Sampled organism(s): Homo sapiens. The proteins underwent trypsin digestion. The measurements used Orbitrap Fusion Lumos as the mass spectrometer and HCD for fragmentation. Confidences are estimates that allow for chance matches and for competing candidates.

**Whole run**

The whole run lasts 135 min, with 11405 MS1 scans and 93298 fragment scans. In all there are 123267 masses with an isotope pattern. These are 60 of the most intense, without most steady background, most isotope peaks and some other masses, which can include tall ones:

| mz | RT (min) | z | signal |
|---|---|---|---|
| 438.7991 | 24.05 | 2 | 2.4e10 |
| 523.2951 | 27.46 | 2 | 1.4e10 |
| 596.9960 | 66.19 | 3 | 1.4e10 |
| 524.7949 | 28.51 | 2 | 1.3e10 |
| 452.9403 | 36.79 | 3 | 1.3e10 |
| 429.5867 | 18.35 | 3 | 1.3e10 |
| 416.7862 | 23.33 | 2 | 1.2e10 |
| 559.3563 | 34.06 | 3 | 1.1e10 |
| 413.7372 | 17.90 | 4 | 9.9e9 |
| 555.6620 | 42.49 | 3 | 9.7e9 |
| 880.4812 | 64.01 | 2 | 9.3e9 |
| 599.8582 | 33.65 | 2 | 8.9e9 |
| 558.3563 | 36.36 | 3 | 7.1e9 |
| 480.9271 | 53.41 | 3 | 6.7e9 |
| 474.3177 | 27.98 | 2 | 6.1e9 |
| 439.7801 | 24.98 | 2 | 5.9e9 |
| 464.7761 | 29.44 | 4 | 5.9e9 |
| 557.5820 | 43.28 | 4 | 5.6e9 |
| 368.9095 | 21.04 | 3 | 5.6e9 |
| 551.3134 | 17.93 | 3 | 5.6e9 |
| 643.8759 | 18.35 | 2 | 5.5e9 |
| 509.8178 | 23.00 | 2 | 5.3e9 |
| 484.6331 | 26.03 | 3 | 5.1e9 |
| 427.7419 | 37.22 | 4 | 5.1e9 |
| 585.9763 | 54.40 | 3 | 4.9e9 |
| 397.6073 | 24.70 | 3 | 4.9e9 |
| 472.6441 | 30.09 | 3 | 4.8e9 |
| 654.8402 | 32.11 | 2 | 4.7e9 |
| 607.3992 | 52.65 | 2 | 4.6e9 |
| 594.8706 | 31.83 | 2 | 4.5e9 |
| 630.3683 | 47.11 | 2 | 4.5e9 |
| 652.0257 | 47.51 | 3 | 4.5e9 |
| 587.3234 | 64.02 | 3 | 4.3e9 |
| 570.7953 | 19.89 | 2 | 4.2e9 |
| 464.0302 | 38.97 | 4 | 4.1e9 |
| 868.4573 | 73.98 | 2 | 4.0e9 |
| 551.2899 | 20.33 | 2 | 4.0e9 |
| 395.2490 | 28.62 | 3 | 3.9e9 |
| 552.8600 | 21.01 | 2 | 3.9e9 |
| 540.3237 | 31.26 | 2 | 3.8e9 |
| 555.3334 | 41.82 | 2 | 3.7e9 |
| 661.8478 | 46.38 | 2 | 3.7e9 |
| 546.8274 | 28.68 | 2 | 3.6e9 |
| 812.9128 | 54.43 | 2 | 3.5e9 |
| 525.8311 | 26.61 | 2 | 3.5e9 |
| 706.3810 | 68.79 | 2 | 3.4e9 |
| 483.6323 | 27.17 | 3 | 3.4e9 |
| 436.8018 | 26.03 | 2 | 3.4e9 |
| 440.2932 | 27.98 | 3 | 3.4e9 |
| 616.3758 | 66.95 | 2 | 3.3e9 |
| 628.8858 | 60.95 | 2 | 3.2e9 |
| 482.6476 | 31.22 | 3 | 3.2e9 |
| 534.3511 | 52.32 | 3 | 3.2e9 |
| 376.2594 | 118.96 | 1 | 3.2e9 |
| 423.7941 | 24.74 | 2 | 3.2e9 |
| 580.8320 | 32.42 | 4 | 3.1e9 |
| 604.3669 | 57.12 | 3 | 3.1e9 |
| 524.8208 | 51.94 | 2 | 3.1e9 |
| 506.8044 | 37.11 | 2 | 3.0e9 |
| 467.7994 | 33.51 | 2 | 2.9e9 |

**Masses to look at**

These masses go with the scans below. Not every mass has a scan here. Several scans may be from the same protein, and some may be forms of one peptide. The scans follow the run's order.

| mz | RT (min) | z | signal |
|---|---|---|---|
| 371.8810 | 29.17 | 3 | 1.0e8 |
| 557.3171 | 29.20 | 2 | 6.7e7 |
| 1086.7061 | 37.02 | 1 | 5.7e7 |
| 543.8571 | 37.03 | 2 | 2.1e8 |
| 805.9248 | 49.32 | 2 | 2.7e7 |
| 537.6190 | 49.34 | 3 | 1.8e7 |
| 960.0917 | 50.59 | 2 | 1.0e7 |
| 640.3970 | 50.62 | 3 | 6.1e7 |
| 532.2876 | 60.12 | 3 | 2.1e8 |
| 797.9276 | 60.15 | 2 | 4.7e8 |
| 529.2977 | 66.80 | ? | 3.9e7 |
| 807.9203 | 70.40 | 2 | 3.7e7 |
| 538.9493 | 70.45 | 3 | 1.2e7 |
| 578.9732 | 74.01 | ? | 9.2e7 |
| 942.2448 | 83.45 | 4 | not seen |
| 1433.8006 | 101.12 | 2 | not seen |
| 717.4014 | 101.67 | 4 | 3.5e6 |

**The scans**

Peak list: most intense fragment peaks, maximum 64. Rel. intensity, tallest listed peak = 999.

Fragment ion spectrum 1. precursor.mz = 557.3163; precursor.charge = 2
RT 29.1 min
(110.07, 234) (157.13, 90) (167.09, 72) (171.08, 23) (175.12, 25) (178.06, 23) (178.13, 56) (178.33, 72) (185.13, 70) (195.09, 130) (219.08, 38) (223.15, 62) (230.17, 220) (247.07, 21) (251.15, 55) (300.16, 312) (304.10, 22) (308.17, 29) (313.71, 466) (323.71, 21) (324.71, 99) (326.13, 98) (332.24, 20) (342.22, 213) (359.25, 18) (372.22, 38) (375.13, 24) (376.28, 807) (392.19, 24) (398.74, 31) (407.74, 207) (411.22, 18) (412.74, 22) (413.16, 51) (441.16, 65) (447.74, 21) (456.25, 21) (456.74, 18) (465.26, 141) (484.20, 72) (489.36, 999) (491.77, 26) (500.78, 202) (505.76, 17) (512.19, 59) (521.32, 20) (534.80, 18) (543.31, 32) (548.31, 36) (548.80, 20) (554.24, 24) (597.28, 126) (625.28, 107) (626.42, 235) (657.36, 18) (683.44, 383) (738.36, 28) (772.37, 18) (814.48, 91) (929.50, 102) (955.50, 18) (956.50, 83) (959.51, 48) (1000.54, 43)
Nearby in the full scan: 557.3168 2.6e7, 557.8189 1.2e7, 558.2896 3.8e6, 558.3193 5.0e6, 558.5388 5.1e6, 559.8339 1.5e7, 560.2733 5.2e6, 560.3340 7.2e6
Candidate: IADMGHLK[+229.1629]
Confidence: 99%
Annotation: 110.07 imm(H), 157.13 a2, 167.09 GH-CO internal, 185.13 b2, 195.09 GH internal, 219.08 DM-CO internal, 223.15 HL-CO internal, 230.17 whole tag, 247.07 DM internal, 251.15 HL internal, 300.16 b3, 304.10 DMG internal, 308.17 GHL internal, 326.13 MGH internal, 342.22 y4 2+, 359.25 y1-NH3, 375.13 ADMG internal, 376.28 y1, 407.74 y5 2+, 441.16 DMGH internal, 456.25 y6-H2O 2+, 456.74 y6-NH3 2+, 465.26 y6 2+, 489.36 y2, 491.77 y7-H2O 2+, 500.78 y7 2+, 548.31 p-H2O 2+, 548.80 p-NH3 2+, 597.28 a6, 625.28 b6, 626.42 y3, 683.44 y4, 738.36 b7, 814.48 y5, 929.50 y6, 1000.54 y7

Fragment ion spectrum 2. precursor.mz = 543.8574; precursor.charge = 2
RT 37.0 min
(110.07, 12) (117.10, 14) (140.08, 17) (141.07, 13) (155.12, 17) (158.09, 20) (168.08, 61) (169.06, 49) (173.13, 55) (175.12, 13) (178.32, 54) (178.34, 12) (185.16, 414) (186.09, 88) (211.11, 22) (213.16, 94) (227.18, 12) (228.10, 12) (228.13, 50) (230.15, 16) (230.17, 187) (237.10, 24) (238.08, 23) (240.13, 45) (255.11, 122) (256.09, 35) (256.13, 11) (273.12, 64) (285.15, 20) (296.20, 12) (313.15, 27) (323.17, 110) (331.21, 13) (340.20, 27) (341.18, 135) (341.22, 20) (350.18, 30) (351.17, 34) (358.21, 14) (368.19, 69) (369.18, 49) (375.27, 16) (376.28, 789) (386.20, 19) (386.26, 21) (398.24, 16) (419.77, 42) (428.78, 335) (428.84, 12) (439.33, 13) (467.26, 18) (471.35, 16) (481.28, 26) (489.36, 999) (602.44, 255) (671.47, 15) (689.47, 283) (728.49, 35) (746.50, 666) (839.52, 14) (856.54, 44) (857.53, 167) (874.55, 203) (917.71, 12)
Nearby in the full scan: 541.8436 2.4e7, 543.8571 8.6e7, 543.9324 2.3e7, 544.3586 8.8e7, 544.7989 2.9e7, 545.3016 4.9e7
Candidate: LVQGSILK[+229.1629]
Confidence: 99%
Annotation: 158.09 QG-CO internal, 185.16 a2, 186.09 QG internal, 213.16 b2, 227.18 IL internal, 228.13 VQ internal, 230.17 whole tag, 255.11 QGS-H2O internal, 273.12 QGS internal, 285.15 VQG internal, 341.22 b3, 376.28 y1, 386.20 QGSI internal, 398.24 b4, 428.78 y6-H2O 2+, 467.26 b5-H2O, 471.35 y2-H2O, 489.36 y2, 602.44 y3, 671.47 y4-H2O, 689.47 y4, 728.49 y5-H2O, 746.50 y5, 856.54 y6-H2O, 857.53 y6-NH3, 874.55 y6

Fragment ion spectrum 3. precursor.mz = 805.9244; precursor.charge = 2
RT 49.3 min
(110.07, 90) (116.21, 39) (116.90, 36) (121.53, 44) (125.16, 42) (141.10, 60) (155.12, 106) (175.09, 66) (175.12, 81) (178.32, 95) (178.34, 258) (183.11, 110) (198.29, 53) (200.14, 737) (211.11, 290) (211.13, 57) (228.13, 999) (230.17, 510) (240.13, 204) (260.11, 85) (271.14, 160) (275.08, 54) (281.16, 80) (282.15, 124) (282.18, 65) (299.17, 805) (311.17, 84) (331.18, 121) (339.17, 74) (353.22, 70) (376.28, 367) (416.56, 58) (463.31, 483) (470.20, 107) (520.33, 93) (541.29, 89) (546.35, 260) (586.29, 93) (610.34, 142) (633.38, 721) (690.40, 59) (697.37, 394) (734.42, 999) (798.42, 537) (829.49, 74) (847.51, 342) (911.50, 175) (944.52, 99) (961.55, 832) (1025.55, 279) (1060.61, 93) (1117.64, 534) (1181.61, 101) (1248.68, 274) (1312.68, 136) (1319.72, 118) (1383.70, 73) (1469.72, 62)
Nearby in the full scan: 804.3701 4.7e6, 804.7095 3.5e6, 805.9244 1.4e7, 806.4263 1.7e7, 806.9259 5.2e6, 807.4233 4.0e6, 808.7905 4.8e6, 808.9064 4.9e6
Candidate: NLAMGVNLTSM[+15.9949]SK[+229.1629]
Confidence: 99%
Annotation: 200.14 a2, 211.11 b2-NH3, 228.13 b2, 230.17 whole tag, 260.11 AMG internal, 271.14 GVN internal, 281.16 b3-H2O, 282.15 b3-NH3, 299.17 b3, 376.28 y1, 463.31 y2, 470.20 b5-NH3, 546.35 y3-CH4SO, 610.34 y3, 633.38 y4-CH4SO, 697.37 y4, 734.42 y5-CH4SO, 798.42 y5, 847.51 y6-CH4SO, 911.50 y6, 961.55 y7-CH4SO, 1025.55 y7, 1060.61 y8-CH4SO, 1117.64 y9-CH4SO, 1248.68 y10-CH4SO, 1312.68 y10, 1319.72 y11-CH4SO, 1383.70 y11

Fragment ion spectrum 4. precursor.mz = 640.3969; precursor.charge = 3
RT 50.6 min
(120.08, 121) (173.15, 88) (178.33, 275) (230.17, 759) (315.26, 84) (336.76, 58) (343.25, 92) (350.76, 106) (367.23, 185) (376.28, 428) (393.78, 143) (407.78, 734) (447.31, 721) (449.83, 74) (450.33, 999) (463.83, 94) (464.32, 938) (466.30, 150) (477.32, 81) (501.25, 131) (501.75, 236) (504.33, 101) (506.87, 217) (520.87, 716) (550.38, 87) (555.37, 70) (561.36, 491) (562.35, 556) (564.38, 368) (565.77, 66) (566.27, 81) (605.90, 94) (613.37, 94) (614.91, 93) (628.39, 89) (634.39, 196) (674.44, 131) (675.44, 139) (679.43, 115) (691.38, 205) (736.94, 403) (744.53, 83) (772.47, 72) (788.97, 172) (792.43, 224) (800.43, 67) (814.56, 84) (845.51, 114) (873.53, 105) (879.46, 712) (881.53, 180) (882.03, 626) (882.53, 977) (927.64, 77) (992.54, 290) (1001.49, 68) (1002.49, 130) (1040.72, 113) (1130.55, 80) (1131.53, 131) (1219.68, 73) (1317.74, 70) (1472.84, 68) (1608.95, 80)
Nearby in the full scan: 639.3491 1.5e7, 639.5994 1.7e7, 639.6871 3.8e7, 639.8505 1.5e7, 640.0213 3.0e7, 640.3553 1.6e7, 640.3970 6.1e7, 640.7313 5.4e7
Candidate: [+229.1629]-IK[+229.1629]NIISTEDAK[+229.1629]
Confidence: 99%
Annotation: 230.17 whole tag, 315.26 a1, 343.25 b1, 350.76 b2 2+, 376.28 y1, 407.78 b3 2+, 447.31 y2, 464.32 b4 2+, 520.87 b5 2+, 555.37 b6-H2O 2+, 564.38 b6 2+, 605.90 b7-H2O 2+, 614.91 b7 2+, 634.39 p-H2O 3+, 679.43 b8 2+, 691.38 y4, 736.94 b9 2+, 772.47 b10 2+, 788.97 y10 2+, 792.43 y5, 814.56 b3, 879.46 y6, 927.64 b4, 992.54 y7, 1040.72 b5, 1219.68 y9

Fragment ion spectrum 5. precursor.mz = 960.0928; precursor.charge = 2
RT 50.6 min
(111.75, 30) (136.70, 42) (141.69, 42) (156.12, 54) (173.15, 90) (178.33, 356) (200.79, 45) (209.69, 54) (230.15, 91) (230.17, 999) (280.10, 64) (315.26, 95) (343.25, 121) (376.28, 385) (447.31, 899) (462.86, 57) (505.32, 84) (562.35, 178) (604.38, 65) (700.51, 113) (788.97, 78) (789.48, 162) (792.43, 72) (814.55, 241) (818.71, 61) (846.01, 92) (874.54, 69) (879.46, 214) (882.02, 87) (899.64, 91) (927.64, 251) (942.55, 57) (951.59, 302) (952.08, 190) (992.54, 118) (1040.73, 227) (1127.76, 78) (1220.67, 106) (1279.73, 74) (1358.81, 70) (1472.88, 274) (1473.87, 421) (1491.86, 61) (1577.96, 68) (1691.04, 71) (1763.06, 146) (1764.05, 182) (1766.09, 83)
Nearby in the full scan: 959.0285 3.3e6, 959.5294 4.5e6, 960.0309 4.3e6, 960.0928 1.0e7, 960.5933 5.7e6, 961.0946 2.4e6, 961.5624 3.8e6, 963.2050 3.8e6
The same neutral mass as scan 4, in a different charge state and at about the same time. The peaks in common include scan 4's b4, b5, y1, y2, y5, y6, y7 and y10 2+.
Candidate: [+229.1629]-IK[+229.1629]NIISTEDAK[+229.1629]
Confidence: 99%
Annotation: 230.17 whole tag, 315.26 a1, 343.25 b1, 376.28 y1, 447.31 y2, 562.35 y3, 700.51 b2, 788.97 y10 2+, 792.43 y5, 814.55 b3, 879.46 y6, 899.64 a4, 927.64 b4, 951.59 p-NH3 2+, 992.54 y7, 1040.73 b5, 1127.76 b6, 1472.88 b9, 1473.87 b9 isotope

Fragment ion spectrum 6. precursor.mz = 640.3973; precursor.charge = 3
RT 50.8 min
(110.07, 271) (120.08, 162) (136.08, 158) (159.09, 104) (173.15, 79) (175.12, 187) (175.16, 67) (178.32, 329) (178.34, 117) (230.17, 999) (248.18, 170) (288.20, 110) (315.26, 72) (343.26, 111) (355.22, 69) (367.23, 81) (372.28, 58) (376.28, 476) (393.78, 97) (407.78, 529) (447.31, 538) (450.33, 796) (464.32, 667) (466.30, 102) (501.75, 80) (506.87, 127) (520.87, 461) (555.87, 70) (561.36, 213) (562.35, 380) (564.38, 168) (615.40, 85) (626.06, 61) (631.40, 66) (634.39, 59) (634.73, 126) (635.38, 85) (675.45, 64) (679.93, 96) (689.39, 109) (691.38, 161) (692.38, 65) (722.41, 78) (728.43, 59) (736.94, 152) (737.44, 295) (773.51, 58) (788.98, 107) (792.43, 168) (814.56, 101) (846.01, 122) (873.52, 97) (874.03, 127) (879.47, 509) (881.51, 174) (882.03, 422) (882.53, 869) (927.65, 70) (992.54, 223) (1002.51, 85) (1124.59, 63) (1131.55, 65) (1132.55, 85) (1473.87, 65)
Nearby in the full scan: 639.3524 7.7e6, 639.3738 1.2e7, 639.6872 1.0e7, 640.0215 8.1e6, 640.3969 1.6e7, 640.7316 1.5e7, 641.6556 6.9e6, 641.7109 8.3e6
Same neutral mass as scan 5, at another charge and at about the same time. Recurring here: scan 5's b1, b3, y1, y2, y5, y6, y7 and y10 2+.
Candidate: [+229.1629]-IK[+229.1629]NIISTEDAK[+229.1629]
Confidence: 99%
Annotation: 230.17 whole tag, 315.26 a1, 343.26 b1, 376.28 y1, 407.78 b3 2+, 447.31 y2, 464.32 b4 2+, 520.87 b5 2+, 555.87 b6-NH3 2+, 564.38 b6 2+, 634.39 p-H2O 3+, 634.73 p-H2O 3+ isotope, 691.38 y4, 728.43 b9-NH3 2+, 736.94 b9 2+, 788.98 y10 2+, 792.43 y5, 814.56 b3, 879.47 y6, 992.54 y7

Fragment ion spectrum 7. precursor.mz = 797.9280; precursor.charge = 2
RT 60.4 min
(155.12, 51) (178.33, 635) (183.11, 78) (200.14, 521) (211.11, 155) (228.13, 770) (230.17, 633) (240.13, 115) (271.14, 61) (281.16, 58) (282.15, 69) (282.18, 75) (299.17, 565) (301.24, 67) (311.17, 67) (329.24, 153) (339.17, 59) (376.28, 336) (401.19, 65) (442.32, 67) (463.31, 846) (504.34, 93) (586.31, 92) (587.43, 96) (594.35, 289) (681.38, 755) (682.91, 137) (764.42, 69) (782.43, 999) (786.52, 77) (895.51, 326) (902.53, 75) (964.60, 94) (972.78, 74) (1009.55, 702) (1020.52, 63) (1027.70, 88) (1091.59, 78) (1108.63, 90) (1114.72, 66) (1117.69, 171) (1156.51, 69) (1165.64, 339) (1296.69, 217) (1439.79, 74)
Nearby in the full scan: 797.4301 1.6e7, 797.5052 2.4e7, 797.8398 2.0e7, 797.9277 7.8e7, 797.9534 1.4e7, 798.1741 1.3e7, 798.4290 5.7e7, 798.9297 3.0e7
Against scan 3, the neutral mass is about 15.99 Da lighter. Shared peaks include scan 3's b2, b3, y1 and y2. Shifted by that mass: scan 3's y3 to 594.35, y4 to 681.38, y5 to 782.43, y6 to 895.51, y7 to 1009.55.
Candidate: NLAMGVNLTSMSK[+229.1629]
Confidence: 99%
Annotation: 200.14 a2, 211.11 b2-NH3, 228.13 b2, 230.17 whole tag, 271.14 GVN internal, 281.16 b3-H2O, 282.15 b3-NH3, 299.17 b3, 376.28 y1, 463.31 y2, 586.31 b6, 594.35 y3, 681.38 y4, 764.42 y5-H2O, 782.43 y5, 895.51 y6, 1009.55 y7, 1091.59 y8-NH3, 1108.63 y8, 1165.64 y9, 1296.69 y10

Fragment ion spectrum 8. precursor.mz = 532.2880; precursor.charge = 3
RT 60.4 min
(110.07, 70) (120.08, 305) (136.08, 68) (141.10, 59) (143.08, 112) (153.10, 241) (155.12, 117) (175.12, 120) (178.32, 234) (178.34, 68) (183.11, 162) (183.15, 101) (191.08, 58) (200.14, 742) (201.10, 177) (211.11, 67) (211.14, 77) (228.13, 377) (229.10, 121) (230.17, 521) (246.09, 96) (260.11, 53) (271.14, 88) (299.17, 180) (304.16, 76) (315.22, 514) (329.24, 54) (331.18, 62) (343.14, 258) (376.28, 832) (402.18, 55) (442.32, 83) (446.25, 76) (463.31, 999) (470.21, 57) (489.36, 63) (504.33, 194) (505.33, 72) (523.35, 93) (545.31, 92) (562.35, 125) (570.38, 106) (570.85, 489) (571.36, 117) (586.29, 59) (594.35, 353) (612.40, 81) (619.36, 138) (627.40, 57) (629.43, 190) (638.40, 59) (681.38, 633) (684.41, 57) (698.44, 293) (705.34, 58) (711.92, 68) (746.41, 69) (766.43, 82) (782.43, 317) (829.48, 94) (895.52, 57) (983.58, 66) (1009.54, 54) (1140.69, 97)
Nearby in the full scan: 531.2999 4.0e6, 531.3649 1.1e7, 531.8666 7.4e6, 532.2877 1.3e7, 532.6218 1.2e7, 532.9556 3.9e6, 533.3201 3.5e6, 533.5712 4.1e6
The same neutral mass as scan 7, at another charge and at about the same time. The peaks in common include scan 7's b2, b3, y1, y2, y3, y4, y5 and y6.
Candidate: NLAMGVNLTSMSK[+229.1629]
Confidence: 99%
Annotation: 200.14 a2, 211.11 b2-NH3, 228.13 b2, 230.17 whole tag, 260.11 AMG internal, 271.14 GVN internal, 299.17 b3, 376.28 y1, 402.18 MGVN internal, 463.31 y2, 470.21 b5-NH3, 594.35 y3, 681.38 y4, 782.43 y5, 895.52 y6

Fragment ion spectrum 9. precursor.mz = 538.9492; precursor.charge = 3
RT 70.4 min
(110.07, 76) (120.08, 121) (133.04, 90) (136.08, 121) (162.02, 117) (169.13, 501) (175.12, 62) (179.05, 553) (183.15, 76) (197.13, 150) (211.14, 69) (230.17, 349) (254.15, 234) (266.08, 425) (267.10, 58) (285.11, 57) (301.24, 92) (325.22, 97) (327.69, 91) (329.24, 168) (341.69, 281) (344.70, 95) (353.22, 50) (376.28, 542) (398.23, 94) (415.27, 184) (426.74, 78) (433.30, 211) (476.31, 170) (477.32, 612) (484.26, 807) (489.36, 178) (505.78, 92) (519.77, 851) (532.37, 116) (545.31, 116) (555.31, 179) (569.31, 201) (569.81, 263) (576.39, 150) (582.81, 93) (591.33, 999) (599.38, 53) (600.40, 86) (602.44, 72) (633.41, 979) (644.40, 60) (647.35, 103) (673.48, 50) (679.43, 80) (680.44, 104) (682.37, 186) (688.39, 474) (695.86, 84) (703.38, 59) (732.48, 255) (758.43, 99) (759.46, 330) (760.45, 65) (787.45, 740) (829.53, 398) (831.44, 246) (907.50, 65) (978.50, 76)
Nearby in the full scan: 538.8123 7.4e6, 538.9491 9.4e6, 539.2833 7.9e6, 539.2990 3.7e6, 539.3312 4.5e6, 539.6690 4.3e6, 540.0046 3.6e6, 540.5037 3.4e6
Candidate: [+229.1629]-DLSHIGDAVVISC[+57.0215]
Confidence: 99%
Annotation: 110.07 imm(H), 133.04 imm(C(cam)), 179.05 y1, 230.17 whole tag, 266.08 y2, 341.69 b4 2+, 398.23 b5 2+, 426.74 b6 2+, 484.26 b7 2+, 519.77 b8 2+, 545.31 b3, 569.31 b9 2+, 569.81 b9 2+ isotope, 682.37 b4

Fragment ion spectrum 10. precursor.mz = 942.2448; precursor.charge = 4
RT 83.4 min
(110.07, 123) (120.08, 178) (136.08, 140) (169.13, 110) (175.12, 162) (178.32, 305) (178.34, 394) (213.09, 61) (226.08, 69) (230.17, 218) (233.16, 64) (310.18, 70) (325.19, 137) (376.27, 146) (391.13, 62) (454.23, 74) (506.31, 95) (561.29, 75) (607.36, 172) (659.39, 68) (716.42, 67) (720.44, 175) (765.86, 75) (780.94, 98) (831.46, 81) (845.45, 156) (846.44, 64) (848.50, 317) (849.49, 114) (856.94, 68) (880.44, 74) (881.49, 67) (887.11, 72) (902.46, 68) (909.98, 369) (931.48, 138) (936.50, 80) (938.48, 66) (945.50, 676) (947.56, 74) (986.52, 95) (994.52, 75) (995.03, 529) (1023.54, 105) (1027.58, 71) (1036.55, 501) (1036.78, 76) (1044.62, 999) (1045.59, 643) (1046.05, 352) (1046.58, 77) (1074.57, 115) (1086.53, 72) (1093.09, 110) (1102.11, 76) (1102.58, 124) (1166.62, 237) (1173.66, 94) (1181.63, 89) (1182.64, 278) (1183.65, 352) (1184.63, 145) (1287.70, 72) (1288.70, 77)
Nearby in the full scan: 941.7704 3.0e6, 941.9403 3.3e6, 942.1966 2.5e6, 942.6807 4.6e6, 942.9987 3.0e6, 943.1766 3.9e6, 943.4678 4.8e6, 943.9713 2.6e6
Candidate: [+229.1629]-LSQTSNVDK[+229.1629]EEEAVTIEM[+15.9949]NEPVQLTFALR
Confidence: 99%
Annotation: 120.08 imm(F), 175.12 y1, 230.17 whole tag, 325.19 PVQ internal, 391.13 EM[+15.9949]N internal, 454.23 EPVQ internal, 506.31 y4, 607.36 y5, 659.39 b4, 716.42 b9 2+, 720.44 y6, 780.94 b10 2+, 845.45 b11 2+, 848.50 y7, 909.98 b12 2+, 945.50 b13 2+, 947.56 y8, 986.52 b14-NH3 2+, 995.03 b14 2+, 1027.58 y9-NH3, 1044.62 y9, 1074.57 b8, 1093.09 b16-H2O 2+, 1102.11 b16 2+, 1166.62 b17 2+, 1173.66 y10, 1287.70 y11, 1288.70 y11 isotope

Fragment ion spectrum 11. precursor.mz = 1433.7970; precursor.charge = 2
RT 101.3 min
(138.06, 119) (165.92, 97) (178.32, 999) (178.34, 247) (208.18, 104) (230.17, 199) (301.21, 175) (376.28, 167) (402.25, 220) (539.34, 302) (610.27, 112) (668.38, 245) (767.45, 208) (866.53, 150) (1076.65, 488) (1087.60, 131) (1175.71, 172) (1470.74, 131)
Candidate: [+229.1629]-ATPLSSTVTLSMSADVPLVVEYK[+229.1629]
Confidence: 90%
Annotation: 230.17 whole tag, 301.21 b1, 376.28 y1, 402.25 b2, 539.34 y2, 668.38 y3, 767.45 y4, 866.53 y5, 1076.65 y7, 1087.60 b9, 1175.71 y8

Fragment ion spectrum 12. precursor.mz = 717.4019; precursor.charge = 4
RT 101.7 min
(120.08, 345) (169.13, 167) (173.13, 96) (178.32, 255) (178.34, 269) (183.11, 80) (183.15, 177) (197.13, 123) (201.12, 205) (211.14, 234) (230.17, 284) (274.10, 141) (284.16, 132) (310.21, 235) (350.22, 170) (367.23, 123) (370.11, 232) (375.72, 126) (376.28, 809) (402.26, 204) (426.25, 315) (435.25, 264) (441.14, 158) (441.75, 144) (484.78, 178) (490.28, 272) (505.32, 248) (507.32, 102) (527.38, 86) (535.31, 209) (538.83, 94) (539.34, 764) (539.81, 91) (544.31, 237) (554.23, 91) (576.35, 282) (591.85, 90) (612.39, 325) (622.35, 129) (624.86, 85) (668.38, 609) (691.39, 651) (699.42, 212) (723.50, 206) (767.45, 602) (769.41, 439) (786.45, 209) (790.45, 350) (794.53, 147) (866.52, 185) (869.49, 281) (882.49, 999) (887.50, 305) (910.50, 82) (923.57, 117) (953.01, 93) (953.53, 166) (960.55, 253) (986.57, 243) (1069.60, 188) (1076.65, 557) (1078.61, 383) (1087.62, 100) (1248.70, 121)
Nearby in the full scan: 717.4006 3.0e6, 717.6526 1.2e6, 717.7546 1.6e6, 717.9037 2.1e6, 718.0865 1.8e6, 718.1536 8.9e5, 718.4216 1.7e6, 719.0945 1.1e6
The same neutral mass as scan 11, in a different charge state and at about the same time. Shared peaks include that scan's b2, b9, y1, y2, y3, y4, y5 and y7.
Candidate: [+229.1629]-ATPLSSTVTLSMSADVPLVVEYK[+229.1629]
Confidence: 99%
Annotation: 230.17 whole tag, 274.10 SAD internal, 310.21 VPL internal, 376.28 y1, 402.26 b2, 538.83 y7 2+, 539.34 y2, 612.39 b4, 668.38 y3, 699.42 b5, 767.45 y4, 786.45 b6, 866.52 y5, 869.49 b7-H2O, 887.50 b7, 986.57 b8, 1069.60 b9-H2O, 1076.65 y7, 1087.62 b9

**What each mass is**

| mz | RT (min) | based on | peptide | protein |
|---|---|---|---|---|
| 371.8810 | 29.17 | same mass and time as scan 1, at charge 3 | IADMGHLK[+229.1629] | PCNA |
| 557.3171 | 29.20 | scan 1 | IADMGHLK[+229.1629] | PCNA |
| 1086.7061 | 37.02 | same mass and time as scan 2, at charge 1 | LVQGSILK[+229.1629] | PCNA |
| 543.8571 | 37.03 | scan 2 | LVQGSILK[+229.1629] | PCNA |
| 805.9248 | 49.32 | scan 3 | NLAMGVNLTSM[+15.9949]SK[+229.1629] | PCNA |
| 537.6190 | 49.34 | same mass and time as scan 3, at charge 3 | NLAMGVNLTSM[+15.9949]SK[+229.1629] | PCNA |
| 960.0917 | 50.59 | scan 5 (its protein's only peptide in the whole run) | [+229.1629]-IK[+229.1629]NIISTEDAK[+229.1629] | C9orf78 (rests on one peptide) |
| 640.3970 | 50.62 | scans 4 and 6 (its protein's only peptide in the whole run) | [+229.1629]-IK[+229.1629]NIISTEDAK[+229.1629] | C9orf78 (rests on one peptide) |
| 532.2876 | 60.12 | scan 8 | NLAMGVNLTSMSK[+229.1629] | PCNA |
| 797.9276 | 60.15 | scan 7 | NLAMGVNLTSMSK[+229.1629] | PCNA |
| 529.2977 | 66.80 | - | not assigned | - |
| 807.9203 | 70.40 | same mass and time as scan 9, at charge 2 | [+229.1629]-DLSHIGDAVVISC[+57.0215] | PCNA |
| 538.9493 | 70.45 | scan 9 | [+229.1629]-DLSHIGDAVVISC[+57.0215] | PCNA |
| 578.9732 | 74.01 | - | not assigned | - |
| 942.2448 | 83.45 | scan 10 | [+229.1629]-LSQTSNVDK[+229.1629]EEEAVTIEM[+15.9949]NEPVQLTFALR | PCNA |
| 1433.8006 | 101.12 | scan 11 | [+229.1629]-ATPLSSTVTLSMSADVPLVVEYK[+229.1629] | PCNA |
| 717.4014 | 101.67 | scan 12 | [+229.1629]-ATPLSSTVTLSMSADVPLVVEYK[+229.1629] | PCNA |

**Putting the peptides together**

- Scans 1, 2, 3, 7, 8, 9, 10, 11 and 12: 6 peptides of Proliferating cell nuclear antigen (PCNA, P12004). These scans cover residues 6-13, 65-77, 150-162, 182-210 and 218-248 of its 261 residues.